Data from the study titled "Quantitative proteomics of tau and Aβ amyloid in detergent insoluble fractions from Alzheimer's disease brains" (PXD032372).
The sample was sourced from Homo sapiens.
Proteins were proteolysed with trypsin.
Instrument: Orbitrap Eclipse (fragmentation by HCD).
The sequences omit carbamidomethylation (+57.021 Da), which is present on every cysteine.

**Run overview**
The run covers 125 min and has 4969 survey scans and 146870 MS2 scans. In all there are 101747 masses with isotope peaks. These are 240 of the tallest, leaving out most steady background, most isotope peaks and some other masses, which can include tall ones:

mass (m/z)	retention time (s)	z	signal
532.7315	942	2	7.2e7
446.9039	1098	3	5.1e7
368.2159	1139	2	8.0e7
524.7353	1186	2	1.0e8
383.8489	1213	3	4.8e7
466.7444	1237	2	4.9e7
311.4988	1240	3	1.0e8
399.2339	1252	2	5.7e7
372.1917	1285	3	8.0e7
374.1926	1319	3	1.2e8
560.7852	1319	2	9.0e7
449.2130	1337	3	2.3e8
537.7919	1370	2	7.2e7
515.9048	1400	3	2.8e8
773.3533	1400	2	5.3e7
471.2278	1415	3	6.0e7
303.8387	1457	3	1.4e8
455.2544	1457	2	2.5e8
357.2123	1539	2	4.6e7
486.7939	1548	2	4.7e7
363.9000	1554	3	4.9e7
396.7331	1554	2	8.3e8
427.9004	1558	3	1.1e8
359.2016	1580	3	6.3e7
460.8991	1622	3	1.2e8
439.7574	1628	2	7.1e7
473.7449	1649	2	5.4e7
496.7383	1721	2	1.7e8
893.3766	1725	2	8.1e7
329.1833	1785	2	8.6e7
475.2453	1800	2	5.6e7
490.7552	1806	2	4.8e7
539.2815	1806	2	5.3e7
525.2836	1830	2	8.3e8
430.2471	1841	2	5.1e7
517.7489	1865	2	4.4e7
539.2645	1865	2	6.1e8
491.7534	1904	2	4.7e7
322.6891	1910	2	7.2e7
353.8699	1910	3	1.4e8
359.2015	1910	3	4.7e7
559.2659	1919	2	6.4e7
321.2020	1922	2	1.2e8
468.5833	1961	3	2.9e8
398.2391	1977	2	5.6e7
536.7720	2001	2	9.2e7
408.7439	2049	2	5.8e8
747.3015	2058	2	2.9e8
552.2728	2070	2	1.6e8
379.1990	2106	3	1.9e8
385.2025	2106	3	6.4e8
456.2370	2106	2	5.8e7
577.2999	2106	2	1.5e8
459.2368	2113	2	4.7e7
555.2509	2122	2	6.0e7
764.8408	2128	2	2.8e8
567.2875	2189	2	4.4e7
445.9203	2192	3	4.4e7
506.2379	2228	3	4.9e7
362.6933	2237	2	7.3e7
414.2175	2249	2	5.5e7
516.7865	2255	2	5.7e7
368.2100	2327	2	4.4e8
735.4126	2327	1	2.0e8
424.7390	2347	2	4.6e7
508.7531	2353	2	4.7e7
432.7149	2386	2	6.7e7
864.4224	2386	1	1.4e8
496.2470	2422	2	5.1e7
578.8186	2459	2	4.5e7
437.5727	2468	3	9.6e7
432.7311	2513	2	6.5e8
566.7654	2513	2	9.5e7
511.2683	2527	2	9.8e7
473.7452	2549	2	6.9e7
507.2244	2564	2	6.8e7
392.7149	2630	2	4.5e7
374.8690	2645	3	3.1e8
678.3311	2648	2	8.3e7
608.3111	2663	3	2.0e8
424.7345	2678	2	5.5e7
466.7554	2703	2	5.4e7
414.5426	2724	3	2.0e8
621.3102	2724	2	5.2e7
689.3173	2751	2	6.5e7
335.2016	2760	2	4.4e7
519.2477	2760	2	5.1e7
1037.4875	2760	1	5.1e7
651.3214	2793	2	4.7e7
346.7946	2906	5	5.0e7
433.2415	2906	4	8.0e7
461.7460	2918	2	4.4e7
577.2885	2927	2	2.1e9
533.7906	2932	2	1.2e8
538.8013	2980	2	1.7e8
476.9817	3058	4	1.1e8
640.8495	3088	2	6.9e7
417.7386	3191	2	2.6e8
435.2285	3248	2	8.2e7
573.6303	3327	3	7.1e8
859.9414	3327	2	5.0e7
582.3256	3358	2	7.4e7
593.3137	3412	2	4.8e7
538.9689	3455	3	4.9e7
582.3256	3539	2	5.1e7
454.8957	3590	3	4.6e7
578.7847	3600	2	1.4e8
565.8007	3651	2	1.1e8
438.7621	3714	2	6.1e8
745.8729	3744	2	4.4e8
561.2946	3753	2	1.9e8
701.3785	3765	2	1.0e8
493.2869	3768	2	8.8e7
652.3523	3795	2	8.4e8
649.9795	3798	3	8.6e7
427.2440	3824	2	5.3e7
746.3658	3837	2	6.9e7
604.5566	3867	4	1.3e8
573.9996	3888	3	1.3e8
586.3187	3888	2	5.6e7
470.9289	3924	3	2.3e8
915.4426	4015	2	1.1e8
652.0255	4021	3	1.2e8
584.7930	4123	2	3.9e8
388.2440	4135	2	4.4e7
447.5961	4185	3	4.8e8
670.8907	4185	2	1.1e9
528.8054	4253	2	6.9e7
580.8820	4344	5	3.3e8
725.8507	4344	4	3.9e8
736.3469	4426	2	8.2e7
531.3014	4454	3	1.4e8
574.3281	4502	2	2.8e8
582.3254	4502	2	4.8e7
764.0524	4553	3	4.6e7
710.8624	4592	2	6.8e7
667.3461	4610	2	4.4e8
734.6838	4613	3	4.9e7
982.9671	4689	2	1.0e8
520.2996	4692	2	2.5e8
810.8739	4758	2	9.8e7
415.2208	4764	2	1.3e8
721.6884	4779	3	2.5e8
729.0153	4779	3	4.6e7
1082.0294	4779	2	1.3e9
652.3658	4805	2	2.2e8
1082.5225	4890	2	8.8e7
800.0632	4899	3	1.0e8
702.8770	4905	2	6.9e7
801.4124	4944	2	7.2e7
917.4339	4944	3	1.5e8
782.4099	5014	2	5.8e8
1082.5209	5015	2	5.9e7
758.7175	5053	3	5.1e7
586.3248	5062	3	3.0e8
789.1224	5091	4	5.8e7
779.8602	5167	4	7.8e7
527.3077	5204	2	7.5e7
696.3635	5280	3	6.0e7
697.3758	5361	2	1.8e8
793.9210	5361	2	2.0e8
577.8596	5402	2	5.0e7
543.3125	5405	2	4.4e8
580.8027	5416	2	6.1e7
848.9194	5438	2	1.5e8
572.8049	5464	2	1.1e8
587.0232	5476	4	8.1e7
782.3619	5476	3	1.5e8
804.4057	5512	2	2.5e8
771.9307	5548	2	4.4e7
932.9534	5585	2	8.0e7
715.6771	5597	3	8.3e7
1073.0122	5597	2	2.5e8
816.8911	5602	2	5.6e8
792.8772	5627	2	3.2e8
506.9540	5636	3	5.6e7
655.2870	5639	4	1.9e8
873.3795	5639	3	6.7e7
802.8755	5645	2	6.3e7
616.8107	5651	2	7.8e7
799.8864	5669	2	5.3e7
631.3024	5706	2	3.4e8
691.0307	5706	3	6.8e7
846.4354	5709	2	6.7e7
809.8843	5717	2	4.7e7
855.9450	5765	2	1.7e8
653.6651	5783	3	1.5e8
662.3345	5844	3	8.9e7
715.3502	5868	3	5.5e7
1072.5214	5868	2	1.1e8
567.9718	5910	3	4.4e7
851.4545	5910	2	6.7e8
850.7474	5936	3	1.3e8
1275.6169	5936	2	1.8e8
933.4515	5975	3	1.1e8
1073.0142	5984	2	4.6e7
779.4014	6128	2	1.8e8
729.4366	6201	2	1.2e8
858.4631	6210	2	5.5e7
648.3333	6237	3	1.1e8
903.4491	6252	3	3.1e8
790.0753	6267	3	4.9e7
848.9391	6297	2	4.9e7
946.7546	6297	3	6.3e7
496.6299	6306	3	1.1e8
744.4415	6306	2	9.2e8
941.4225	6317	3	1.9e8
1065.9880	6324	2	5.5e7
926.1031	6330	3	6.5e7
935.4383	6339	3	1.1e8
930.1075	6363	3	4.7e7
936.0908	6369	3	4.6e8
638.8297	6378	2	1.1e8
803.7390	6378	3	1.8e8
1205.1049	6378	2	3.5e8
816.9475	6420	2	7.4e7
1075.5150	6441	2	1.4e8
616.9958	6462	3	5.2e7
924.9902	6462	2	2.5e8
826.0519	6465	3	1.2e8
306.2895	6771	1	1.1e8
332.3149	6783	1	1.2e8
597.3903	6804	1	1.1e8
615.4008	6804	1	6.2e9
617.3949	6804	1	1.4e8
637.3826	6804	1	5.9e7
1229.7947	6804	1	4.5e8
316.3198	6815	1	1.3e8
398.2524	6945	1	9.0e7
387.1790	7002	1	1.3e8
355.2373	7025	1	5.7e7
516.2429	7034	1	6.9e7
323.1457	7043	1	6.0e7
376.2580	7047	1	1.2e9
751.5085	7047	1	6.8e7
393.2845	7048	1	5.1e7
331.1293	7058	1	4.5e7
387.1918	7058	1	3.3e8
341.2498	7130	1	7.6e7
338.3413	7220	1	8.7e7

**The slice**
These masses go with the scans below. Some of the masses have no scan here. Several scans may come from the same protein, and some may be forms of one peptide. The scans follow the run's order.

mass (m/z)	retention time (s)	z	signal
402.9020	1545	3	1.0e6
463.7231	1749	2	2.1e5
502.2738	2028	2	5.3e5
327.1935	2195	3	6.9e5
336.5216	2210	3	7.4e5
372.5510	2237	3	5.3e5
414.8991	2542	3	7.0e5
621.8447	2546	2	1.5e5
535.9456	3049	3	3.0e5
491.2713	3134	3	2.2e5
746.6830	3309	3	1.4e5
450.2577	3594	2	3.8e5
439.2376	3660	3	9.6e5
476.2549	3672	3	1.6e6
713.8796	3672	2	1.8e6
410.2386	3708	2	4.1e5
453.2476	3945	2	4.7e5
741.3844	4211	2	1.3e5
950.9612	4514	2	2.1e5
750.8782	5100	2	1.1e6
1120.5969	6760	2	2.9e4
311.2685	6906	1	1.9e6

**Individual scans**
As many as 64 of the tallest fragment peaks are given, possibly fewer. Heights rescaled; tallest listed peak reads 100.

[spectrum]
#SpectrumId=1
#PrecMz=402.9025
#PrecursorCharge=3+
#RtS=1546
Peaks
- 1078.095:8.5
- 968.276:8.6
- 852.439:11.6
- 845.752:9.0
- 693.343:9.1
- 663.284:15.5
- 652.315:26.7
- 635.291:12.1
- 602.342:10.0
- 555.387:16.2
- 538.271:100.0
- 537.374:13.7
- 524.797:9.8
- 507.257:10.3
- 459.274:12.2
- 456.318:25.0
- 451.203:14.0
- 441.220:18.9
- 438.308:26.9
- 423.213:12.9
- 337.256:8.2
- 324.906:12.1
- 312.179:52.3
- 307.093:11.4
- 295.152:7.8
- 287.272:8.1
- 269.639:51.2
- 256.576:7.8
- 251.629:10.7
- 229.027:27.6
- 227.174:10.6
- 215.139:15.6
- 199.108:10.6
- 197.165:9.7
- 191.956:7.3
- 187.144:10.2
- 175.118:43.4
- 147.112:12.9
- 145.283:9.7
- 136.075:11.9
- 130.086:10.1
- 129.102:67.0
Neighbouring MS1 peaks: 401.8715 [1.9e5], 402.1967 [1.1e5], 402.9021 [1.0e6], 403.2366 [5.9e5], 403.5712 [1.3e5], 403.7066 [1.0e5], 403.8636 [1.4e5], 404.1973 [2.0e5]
Best candidate: KLLTVNPEHR (0.99)
Source protein: Serine/threonine-protein kinase 32C (STK32C, Q86UX6)
Assigned peaks: 175.118 y1 | 187.144 int LT-28 | 215.139 int LT | 227.174 int LL | 269.639 y4^2 | 295.152 y2-17 | 312.179 y2 | 337.256 b3-18 | 423.213 y3-18 | 438.308 b4-18 | 441.220 y3 | 456.318 b4 | 537.374 b5-18 | 538.271 y4 | 555.387 b5 | 635.291 y5-17 | 652.315 y5 | 852.439 y7

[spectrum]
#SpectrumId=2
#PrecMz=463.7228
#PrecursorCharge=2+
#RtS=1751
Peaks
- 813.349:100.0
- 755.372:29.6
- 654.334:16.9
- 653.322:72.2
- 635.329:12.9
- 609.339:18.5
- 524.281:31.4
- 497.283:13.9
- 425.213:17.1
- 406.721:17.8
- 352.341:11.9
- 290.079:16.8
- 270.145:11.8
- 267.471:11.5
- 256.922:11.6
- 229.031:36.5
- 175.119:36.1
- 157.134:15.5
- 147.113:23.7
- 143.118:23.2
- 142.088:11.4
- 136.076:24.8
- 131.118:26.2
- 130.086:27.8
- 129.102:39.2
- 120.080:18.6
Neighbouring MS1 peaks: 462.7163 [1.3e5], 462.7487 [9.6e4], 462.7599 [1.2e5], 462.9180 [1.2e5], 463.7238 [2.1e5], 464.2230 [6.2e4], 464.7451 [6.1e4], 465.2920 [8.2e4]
Best candidate: ICEVYSR (0.99)
Source protein: Isoform 2 of Rho guanine nucleotide exchange factor 11 (ARHGEF11, O15085-2)
Assigned peaks: 136.076 imm(Y) | 175.119 y1 | 290.079 int CE | 425.213 y3 | 524.281 y4 | 653.322 y5 | 813.349 y6

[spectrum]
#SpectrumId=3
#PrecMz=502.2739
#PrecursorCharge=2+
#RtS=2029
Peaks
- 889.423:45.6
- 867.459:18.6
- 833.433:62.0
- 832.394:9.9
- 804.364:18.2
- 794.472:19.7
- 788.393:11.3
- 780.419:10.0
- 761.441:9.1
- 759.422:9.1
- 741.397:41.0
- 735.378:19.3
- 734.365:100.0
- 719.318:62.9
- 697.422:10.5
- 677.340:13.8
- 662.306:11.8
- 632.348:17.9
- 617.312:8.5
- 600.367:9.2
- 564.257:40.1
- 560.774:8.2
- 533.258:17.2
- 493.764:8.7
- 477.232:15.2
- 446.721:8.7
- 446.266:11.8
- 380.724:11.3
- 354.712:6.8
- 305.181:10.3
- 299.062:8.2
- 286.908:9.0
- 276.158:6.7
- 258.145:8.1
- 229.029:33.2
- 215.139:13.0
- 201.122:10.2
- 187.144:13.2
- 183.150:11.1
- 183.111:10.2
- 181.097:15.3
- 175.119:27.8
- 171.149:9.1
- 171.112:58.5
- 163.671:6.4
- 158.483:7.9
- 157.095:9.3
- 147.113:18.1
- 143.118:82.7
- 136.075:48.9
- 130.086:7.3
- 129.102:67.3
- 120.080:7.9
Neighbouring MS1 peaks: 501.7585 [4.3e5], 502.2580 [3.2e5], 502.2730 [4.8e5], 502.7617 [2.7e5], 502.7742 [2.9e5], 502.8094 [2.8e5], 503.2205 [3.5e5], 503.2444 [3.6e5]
Best candidate: AVVGLSGDASK (0.99)
Source protein: Vacuolar protein sorting-associated protein 8 homolog (VPS8, Q8N3P4)
Assigned peaks: 129.102 y1-18 | 130.086 y1-17 | 143.118 a2 | 147.113 y1 | 171.112 b2 | 258.145 int GLS | 305.181 y3 | 477.232 y5 | 493.764 precursor-17^2 | 564.257 y6 | 677.340 y7 | 734.365 y8 | 833.433 y9

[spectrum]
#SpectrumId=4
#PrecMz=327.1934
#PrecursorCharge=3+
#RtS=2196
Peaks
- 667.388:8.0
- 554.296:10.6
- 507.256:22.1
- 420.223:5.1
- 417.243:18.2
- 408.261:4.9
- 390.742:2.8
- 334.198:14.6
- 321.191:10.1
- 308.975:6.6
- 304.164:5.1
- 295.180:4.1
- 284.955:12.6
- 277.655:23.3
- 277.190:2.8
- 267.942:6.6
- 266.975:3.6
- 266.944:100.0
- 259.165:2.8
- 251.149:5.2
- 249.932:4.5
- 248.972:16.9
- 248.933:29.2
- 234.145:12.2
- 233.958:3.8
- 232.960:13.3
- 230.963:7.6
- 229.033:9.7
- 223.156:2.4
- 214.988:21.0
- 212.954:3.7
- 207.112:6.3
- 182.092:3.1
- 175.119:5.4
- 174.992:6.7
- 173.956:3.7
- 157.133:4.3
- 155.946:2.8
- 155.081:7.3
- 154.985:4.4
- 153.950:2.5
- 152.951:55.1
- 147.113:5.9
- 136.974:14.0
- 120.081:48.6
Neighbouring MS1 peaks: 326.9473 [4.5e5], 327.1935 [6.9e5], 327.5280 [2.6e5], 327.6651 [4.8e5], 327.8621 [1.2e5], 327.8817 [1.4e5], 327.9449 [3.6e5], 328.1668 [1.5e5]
Best candidate: QAILHLER (0.99)
Source protein: Superkiller complex protein 2 (SKIC2, Q15477)
Assigned peaks: 175.119 y1 | 182.092 b2-18 | 277.655 y4^2 | 295.180 b3-18 | 304.164 y2 | 321.191 precursor-18^3 | 334.198 y5^2 | 390.742 y6^2 | 408.261 b4-18 | 417.243 y3 | 554.296 y4 | 667.388 y5

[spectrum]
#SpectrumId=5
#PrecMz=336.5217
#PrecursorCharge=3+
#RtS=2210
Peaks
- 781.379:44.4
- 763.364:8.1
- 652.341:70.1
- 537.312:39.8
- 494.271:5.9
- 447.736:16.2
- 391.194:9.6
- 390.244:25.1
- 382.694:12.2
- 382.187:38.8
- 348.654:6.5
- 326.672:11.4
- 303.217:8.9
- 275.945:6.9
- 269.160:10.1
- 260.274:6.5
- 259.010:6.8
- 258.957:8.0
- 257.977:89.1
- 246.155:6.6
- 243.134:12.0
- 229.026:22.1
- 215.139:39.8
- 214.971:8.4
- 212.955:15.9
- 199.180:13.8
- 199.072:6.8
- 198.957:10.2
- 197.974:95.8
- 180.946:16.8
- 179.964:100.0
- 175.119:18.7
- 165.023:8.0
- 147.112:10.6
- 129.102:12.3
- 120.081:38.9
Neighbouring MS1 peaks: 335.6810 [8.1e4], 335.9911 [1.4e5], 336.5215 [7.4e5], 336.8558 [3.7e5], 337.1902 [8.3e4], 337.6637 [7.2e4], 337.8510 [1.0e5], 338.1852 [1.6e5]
Best candidate: ILEDFSKR (0.99)
Source protein: Superkiller complex protein 2 (SKIC2, Q15477)
Assigned peaks: 120.081 imm(F) | 175.119 y1 | 199.180 a2 | 215.139 int LE-28 | 243.134 int LE | 269.160 y4^2 | 326.672 y5^2 | 382.187 y6-18^2 | 390.244 y3 | 391.194 y6^2 | 447.736 y7^2 | 537.312 y4 | 652.341 y5 | 763.364 y6-18 | 781.379 y6

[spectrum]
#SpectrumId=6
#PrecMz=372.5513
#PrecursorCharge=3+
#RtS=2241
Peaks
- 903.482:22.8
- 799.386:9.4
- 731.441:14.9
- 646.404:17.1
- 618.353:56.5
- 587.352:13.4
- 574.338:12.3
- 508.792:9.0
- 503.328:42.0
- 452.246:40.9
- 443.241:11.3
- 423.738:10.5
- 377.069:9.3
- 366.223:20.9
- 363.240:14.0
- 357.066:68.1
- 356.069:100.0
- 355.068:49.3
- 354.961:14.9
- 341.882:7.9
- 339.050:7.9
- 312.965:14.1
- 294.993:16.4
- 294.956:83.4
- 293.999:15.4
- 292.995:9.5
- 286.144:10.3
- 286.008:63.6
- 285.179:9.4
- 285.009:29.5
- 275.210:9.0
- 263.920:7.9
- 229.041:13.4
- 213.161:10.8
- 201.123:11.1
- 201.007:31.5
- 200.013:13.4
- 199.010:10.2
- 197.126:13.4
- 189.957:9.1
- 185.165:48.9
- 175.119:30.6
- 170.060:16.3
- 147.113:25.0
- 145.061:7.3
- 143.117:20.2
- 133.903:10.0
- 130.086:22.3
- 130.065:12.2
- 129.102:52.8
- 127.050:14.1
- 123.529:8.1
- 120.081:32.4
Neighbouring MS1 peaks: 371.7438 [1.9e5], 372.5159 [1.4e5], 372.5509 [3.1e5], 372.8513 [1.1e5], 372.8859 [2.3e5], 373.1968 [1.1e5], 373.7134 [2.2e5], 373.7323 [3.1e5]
Best candidate: VIGDLDTVKR (0.99)
Source protein: E3 ubiquitin-protein ligase MIB2 (MIB2, Q96AX9)
Assigned peaks: 175.119 y1 | 185.165 a2 | 213.161 b2 | 366.223 y6^2 | 423.738 y7^2 | 443.241 y8-18^2 | 452.246 y8^2 | 503.328 y4 | 508.792 y9^2 | 618.353 y5 | 731.441 y6 | 903.482 y8

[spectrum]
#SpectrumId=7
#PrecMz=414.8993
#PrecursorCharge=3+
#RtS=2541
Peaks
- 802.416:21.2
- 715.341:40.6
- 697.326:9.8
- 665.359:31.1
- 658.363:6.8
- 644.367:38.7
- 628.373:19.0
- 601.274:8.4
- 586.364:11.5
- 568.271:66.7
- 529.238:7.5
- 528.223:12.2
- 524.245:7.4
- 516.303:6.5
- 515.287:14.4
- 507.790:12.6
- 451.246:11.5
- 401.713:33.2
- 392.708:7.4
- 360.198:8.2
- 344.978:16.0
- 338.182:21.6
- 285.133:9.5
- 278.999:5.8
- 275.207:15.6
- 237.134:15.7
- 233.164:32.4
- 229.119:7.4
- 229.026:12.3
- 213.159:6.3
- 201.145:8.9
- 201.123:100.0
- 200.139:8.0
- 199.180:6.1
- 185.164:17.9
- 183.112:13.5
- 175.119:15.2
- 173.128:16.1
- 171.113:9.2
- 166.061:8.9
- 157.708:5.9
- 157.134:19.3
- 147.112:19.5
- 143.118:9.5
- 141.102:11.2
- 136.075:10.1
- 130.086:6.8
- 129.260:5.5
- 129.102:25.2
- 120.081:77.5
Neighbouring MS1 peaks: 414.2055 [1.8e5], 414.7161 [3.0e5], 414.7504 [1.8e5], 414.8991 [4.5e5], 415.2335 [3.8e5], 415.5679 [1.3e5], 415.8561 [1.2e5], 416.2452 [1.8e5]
Best candidate: DLIVHFQDKK (0.99)
Source protein: Vacuolar protein sorting-associated protein 8 homolog (VPS8, Q8N3P4)
Assigned peaks: 120.081 imm(F) | 129.102 y1-18 | 130.086 y1-17 | 147.112 y1 | 201.123 a2 | 229.119 b2 | 275.207 y2 | 392.708 y6-18^2 | 401.713 y6^2 | 451.246 y7^2 | 507.790 y8^2 | 665.359 y5 | 802.416 y6

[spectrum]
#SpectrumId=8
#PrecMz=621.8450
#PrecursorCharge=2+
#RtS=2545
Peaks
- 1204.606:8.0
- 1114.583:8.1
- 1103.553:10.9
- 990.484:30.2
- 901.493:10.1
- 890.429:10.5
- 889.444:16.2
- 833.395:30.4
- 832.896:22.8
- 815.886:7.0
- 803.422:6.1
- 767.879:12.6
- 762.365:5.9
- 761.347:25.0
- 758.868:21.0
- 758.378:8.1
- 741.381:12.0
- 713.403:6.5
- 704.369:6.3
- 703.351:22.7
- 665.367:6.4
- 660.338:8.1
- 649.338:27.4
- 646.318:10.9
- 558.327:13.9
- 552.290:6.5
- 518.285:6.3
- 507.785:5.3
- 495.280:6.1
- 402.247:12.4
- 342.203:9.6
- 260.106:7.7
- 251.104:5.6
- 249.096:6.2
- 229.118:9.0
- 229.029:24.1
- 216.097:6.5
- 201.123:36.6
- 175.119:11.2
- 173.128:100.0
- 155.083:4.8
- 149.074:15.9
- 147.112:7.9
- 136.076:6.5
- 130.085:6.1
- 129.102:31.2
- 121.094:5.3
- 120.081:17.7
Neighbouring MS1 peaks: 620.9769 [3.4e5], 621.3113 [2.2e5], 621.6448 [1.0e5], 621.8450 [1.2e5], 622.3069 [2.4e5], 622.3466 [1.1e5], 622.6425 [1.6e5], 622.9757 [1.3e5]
Same neutral mass as scan 7, in a different charge state and at about the same time. The peaks in common include that scan's b2, y1, y5 and y8^2.
Best candidate: DLIVHFQDKK (0.98)
Source protein: Vacuolar protein sorting-associated protein 8 homolog (VPS8, Q8N3P4)
Assigned peaks: 120.081 imm(F) | 129.102 y1-18 | 130.085 y1-17 | 147.112 y1 | 201.123 a2 | 229.118 b2 | 342.203 b3 | 507.785 y8^2 | 518.285 y4 | 665.367 y5 | 901.493 y7

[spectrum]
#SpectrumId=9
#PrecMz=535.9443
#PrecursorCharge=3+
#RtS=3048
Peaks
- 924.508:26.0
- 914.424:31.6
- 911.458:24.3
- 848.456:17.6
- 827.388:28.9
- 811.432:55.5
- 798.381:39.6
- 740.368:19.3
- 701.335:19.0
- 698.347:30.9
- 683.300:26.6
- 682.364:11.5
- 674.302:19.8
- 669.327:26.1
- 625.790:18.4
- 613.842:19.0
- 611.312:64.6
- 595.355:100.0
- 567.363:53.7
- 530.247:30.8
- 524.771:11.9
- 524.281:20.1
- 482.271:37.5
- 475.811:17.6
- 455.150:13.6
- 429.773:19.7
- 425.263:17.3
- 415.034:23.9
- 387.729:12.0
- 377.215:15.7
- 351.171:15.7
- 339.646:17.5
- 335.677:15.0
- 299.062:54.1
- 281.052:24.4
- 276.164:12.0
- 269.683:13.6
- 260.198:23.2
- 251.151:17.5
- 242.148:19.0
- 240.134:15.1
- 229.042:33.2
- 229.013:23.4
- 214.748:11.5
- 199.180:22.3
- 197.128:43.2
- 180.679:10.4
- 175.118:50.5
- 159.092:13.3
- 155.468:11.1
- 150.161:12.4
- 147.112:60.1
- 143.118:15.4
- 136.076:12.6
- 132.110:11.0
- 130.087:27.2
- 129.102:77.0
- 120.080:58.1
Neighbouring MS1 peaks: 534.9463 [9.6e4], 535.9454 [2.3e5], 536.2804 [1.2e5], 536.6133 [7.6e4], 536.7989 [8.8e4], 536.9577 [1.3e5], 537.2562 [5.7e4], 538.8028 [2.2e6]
Best candidate: ERPVLPSSESFTTR (0.99)
Source protein: Nuclear receptor coactivator 2 (NCOA2, Q15596)
Assigned peaks: 120.080 imm(F) | 175.118 y1 | 276.164 y2 | 377.215 y3 | 482.271 b4 | 524.281 y4 | 567.363 a5 | 595.355 b5 | 611.312 y5 | 827.388 y7 | 848.456 b8-18 | 914.424 y8

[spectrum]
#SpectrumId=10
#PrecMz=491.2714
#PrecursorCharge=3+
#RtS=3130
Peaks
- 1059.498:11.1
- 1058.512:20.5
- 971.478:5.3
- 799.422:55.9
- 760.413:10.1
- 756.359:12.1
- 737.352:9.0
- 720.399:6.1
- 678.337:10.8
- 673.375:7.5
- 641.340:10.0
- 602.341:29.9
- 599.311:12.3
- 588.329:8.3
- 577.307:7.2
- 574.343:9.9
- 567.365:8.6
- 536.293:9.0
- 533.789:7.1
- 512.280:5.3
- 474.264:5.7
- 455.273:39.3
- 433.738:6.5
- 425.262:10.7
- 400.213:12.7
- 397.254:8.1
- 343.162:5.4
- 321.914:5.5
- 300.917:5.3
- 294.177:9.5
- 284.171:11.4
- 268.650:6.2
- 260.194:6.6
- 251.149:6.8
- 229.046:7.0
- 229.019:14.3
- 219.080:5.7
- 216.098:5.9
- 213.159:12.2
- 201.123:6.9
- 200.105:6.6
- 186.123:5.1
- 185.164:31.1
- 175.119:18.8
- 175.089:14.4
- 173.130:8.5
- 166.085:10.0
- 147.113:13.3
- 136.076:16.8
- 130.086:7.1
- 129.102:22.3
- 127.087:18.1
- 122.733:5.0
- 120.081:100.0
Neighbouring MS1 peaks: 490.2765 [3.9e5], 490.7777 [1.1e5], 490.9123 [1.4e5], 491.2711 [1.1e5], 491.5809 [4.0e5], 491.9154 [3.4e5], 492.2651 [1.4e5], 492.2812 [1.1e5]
Best candidate: RLANFASLSDLHK (0.99)
Source protein: Acyl-coenzyme A diphosphatase NUDT19 (NUDT19, A8MXV4)
Assigned peaks: 120.081 imm(F) | 127.087 b2-17^2 | 129.102 y1-18 | 130.086 y1-17 | 147.113 y1 | 173.130 int SL-28 | 201.123 int SL | 251.149 int LH | 284.171 y2 | 397.254 y3 | 400.213 y7^2 | 455.273 b4 | 512.280 y4 | 574.343 a5 | 599.311 y5 | 602.341 b5 | 673.375 b6 | 760.413 b7 | 799.422 y7 | 1058.512 b10-17

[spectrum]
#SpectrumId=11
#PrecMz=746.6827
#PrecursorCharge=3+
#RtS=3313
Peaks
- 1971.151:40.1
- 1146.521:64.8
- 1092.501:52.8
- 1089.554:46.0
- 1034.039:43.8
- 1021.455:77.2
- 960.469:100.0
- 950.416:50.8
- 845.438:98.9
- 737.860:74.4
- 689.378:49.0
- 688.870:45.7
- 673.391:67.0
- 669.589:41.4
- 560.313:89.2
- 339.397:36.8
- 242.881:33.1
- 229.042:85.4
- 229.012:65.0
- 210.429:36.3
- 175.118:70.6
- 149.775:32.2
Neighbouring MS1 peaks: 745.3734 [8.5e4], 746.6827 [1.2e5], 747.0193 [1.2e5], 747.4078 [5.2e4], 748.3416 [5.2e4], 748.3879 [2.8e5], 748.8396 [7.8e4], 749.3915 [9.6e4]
Best candidate: STPHLDGAGGGAAGEDGDLGLGSAR (0.90)
Source protein: Leucine-rich repeat and fibronectin type III domain-containing protein 1 (LRFN1, Q9P244)
Assigned peaks: 175.118 y1 | 560.313 y6 | 673.391 y7 | 845.438 y9 | 950.416 b11 | 960.469 y10 | 1021.455 b12 | 1092.501 b13 | 1146.521 y12

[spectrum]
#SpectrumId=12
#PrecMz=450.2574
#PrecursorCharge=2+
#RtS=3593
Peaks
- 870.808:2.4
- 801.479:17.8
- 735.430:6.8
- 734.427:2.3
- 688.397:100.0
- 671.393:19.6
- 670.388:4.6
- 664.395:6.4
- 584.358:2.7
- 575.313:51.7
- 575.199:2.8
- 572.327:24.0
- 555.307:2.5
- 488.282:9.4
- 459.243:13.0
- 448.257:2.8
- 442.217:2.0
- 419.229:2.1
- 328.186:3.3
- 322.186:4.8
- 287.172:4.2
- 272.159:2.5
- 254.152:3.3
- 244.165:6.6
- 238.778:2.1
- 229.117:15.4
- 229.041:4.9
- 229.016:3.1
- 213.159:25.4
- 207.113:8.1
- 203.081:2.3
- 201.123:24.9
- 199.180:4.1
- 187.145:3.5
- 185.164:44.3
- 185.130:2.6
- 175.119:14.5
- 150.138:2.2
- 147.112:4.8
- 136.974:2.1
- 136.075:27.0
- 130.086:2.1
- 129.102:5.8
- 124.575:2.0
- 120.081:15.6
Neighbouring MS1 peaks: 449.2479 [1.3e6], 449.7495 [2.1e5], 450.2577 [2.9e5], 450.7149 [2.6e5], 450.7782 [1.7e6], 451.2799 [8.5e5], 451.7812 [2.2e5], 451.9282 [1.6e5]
Best candidate: DLVLHFR (0.99)
Source protein: Late secretory pathway protein AVL9 homolog (AVL9, Q8NBF6)
Assigned peaks: 120.081 imm(F) | 175.119 y1 | 201.123 a2 | 229.117 b2 | 322.186 y2 | 328.186 b3 | 442.217 y3-17 | 459.243 y3 | 555.307 y4-17 | 572.327 y4 | 671.393 y5

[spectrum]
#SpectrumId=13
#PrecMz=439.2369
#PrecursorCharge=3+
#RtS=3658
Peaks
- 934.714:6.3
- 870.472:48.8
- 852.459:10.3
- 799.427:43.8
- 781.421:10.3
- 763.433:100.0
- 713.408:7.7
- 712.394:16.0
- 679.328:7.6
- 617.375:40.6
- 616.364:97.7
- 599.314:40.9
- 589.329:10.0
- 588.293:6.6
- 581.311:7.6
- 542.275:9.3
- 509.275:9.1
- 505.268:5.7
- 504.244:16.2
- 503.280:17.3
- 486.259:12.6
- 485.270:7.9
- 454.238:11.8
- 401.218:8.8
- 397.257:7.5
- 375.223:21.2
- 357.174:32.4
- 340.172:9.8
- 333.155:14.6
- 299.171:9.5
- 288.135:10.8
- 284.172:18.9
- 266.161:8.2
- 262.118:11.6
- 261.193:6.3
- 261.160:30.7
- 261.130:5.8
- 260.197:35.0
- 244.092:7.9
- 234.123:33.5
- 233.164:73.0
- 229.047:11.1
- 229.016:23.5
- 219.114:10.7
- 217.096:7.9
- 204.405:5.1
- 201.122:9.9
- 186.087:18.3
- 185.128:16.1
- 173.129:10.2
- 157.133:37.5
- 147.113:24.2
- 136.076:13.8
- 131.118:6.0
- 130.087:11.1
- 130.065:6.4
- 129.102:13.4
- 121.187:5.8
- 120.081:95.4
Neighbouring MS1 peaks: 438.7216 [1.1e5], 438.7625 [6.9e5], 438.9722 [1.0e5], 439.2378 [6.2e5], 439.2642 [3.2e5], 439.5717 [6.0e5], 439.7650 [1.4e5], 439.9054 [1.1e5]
Compared with scan 10, this peptide measures about 156.10 Da lighter. Recurring here: scan 10's y1, y2, y3, y5 and y7. Shifted by that mass: scan 10's b4 to 299.171 (b3 here).
Best candidate: LANFASLSDLHK (0.99)
Source protein: Acyl-coenzyme A diphosphatase NUDT19 (NUDT19, A8MXV4)
Assigned peaks: 120.081 imm(F) | 129.102 y1-18 | 130.087 y1-17 | 147.113 y1 | 157.133 a2 | 185.128 b2 | 266.161 y2-18 | 284.172 y2 | 299.171 b3 | 333.155 int ANF | 397.257 y3 | 509.275 y9^2 | 581.311 y5-18 | 599.314 y5 | 712.394 y6 | 781.421 y7-18 | 799.427 y7 | 852.459 y8-18 | 870.472 y8

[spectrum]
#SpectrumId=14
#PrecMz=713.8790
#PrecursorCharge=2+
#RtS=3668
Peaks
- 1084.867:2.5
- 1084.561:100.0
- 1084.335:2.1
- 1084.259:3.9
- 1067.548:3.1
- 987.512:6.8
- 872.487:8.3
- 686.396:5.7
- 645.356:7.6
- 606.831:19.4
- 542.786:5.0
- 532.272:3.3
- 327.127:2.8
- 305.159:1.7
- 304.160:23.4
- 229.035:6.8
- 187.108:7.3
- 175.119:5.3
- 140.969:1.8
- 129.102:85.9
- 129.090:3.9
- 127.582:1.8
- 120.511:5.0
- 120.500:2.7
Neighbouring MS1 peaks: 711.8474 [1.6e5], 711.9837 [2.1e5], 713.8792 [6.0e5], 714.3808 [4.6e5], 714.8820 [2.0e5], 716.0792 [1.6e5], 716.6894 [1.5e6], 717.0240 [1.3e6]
Best candidate: DVKPDNILLDER (0.99)
Source protein: Serine/threonine-protein kinase 32C (STK32C, Q86UX6)
Assigned peaks: 175.119 y1 | 187.108 a2 | 304.160 y2 | 327.127 int PDN | 532.272 y4 | 542.786 y9^2 | 606.831 y10^2 | 645.356 y5 | 872.487 y7 | 987.512 y8 | 1084.561 y9

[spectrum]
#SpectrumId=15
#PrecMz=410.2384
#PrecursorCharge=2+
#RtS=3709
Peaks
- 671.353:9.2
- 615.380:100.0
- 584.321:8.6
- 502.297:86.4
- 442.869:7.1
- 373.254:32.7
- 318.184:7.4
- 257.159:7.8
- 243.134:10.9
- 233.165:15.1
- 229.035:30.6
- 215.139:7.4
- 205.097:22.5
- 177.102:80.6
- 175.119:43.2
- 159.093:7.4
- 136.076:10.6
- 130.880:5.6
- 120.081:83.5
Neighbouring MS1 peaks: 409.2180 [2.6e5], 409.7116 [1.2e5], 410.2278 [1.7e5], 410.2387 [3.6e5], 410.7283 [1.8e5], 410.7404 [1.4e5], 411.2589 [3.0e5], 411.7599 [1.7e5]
Best candidate: GFLEVVR (0.99)
Source protein: E3 ubiquitin-protein ligase MIB2 (MIB2, Q96AX9)
Assigned peaks: 120.081 imm(F) | 175.119 y1 | 177.102 a2 | 205.097 b2 | 215.139 int LE-28 | 243.134 int LE | 257.159 y2-17 | 318.184 b3 | 373.254 y3 | 502.297 y4 | 615.380 y5

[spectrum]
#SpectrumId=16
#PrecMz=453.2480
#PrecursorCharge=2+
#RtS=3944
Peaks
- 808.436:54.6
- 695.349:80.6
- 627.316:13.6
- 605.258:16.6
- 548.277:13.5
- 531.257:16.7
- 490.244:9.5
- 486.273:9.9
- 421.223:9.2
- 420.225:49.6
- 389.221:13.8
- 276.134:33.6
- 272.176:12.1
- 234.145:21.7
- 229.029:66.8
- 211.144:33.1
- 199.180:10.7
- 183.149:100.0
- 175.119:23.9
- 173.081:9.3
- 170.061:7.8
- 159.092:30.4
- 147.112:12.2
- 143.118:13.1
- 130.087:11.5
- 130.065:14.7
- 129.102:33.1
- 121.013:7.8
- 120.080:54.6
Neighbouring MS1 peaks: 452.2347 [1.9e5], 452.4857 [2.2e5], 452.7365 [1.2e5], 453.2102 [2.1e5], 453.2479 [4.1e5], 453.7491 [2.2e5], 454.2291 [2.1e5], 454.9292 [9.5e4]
Best candidate: PLFQWSK (0.99)
Source protein: Serine/threonine-protein kinase 32C (STK32C, Q86UX6)
Assigned peaks: 120.080 imm(F) | 129.102 y1-18 | 130.087 y1-17 | 147.112 y1 | 159.092 imm(W) | 183.149 a2 | 211.144 b2 | 234.145 y2 | 276.134 int FQ | 389.221 int LFQ | 420.225 y3 | 486.273 b4 | 531.257 y4-17 | 548.277 y4 | 695.349 y5 | 808.436 y6

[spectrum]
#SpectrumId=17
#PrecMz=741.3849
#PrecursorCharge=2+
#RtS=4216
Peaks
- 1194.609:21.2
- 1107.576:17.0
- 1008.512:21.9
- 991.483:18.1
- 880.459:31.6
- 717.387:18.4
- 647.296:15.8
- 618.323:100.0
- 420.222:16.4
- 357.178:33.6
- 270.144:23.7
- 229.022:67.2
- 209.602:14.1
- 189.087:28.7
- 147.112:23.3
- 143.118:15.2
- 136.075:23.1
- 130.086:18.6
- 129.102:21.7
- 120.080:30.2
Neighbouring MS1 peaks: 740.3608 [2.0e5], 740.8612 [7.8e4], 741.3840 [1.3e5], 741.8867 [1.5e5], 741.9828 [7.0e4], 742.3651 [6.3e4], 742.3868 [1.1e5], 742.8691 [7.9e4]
Best candidate: STVSVQYVPTWSK (0.99)
Source protein: Serine/threonine-protein kinase 32C (STK32C, Q86UX6)
Assigned peaks: 129.102 y1-18 | 130.086 y1-17 | 136.075 imm(Y) | 147.112 y1 | 189.087 b2 | 270.144 b3-18 | 357.178 b4-18 | 420.222 y3 | 618.323 y5 | 717.387 y6 | 880.459 y7 | 991.483 y8-17 | 1008.512 y8 | 1107.576 y9 | 1194.609 y10

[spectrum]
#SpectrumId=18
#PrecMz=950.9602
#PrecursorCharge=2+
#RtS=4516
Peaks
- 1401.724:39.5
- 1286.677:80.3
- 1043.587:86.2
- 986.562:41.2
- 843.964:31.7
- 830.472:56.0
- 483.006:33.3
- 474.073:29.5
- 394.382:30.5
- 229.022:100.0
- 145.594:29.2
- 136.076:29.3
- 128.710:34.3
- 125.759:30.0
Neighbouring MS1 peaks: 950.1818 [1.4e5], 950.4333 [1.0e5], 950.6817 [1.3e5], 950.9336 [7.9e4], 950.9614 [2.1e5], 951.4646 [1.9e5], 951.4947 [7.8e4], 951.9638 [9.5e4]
Best candidate: WGQQDGGEGGVGTVVELGR (0.90)
Source protein: E3 ubiquitin-protein ligase MIB2 (MIB2, Q96AX9)
Assigned peaks: 830.472 y8 | 986.562 y10 | 1043.587 y11 | 1286.677 y14 | 1401.724 y15

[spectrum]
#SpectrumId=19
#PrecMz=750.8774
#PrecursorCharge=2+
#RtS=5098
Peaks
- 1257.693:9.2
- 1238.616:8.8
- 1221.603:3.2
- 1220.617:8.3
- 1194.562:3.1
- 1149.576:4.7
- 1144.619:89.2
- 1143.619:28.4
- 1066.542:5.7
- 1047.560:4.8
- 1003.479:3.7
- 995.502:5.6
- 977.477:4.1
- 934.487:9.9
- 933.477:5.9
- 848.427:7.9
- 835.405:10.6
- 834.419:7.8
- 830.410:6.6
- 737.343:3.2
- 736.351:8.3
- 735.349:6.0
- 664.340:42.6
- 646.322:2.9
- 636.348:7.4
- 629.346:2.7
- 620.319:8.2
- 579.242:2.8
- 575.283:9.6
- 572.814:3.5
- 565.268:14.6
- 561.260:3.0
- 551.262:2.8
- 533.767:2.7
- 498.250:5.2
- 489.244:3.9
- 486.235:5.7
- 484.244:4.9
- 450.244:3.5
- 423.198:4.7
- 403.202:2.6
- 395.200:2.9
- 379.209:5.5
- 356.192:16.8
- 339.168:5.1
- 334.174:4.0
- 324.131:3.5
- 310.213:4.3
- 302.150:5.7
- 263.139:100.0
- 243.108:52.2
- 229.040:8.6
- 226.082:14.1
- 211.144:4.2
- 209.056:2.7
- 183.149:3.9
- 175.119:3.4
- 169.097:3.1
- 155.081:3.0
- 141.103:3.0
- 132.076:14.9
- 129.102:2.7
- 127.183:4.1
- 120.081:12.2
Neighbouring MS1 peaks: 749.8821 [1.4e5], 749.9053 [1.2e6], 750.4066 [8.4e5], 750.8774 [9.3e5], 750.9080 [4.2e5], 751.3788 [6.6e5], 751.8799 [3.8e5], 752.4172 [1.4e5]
Best candidate: IQHADVPSFATAPF (0.99)
Source protein: Tubulin--tyrosine ligase-like protein 12 (TTLL12, Q14166)
Assigned peaks: 120.081 imm(F) | 263.139 y2 | 324.131 int HAD | 334.174 y3 | 379.209 b3 | 423.198 int HADV | 450.244 b4 | 489.244 b9-18^2 | 498.250 b9^2 | 533.767 b10^2 | 565.268 b5 | 575.283 b11-18^2 | 636.348 a6 | 646.322 b6-18 | 664.340 b6 | 830.410 b8-18 | 848.427 b8 | 977.477 b9-18 | 995.502 b9 | 1066.542 b10 | 1149.576 b11-18 | 1220.617 b12-18 | 1221.603 b12-17 | 1238.616 b12

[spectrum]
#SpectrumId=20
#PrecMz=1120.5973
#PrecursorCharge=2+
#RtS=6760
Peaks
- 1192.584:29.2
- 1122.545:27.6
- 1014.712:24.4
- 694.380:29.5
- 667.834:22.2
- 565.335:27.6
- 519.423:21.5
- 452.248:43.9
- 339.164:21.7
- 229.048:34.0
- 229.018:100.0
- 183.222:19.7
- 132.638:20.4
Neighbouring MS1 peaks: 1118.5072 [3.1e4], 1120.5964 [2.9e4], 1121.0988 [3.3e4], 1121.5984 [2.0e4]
Best candidate: [-17.0265]-QQVLLELLQAGGIVQFEESR (0.90)
Source protein: Vacuolar protein sorting-associated protein 8 homolog (VPS8, Q8N3P4)
Assigned peaks: 339.164 b3 | 452.248 b4 | 565.335 b5 | 694.380 b6 | 1192.584 y11

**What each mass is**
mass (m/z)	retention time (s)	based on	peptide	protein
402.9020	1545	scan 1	KLLTVNPEHR	STK32C
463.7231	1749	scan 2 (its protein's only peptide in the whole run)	ICEVYSR	ARHGEF11 (rests on one peptide)
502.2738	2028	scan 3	AVVGLSGDASK	VPS8
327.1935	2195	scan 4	QAILHLER	SKIC2
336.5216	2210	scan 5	ILEDFSKR	SKIC2
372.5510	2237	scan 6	VIGDLDTVKR	MIB2
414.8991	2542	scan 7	DLIVHFQDKK	VPS8
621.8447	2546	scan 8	DLIVHFQDKK	VPS8
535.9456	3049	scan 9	ERPVLPSSESFTTR	NCOA2
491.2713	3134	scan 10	RLANFASLSDLHK	NUDT19
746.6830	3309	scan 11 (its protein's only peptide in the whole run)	STPHLDGAGGGAAGEDGDLGLGSAR	LRFN1 (rests on one peptide)
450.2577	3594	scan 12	DLVLHFR	AVL9
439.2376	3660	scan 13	LANFASLSDLHK	NUDT19
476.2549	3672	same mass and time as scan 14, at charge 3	DVKPDNILLDER	STK32C
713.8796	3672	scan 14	DVKPDNILLDER	STK32C
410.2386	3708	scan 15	GFLEVVR	MIB2
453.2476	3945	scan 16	PLFQWSK	STK32C
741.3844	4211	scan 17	STVSVQYVPTWSK	STK32C
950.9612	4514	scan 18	WGQQDGGEGGVGTVVELGR	MIB2
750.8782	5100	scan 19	IQHADVPSFATAPF	TTLL12
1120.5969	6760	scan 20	[-17.0265]-QQVLLELLQAGGIVQFEESR	VPS8
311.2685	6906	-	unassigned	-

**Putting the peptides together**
- Scans 1, 14, 16 and 17: 4 peptides of Serine/threonine-protein kinase 32C (STK32C, Q86UX6). These scans cover residues 57-63, 216-227, 311-323 and 331-340 of its 486 residues.
- Scans 3, 7, 8 and 20: 3 peptides of Vacuolar protein sorting-associated protein 8 homolog (VPS8, Q8N3P4). These scans cover residues 530-540, 638-647 and 876-895 of its 1428 residues.
- Scans 4 and 5: 2 peptides of Superkiller complex protein 2 (SKIC2, Q15477). These scans cover residues 317-324 and 940-947 of its 1246 residues.
- Scans 6, 15 and 18: 3 peptides of E3 ubiquitin-protein ligase MIB2 (MIB2, Q96AX9). These scans cover residues 23-41, 336-345 and 542-548 of its 955 residues.
- Scans 10 and 13: 2 peptides of Acyl-coenzyme A diphosphatase NUDT19 (NUDT19, A8MXV4). These scans cover residues 266-278 of its 375 residues.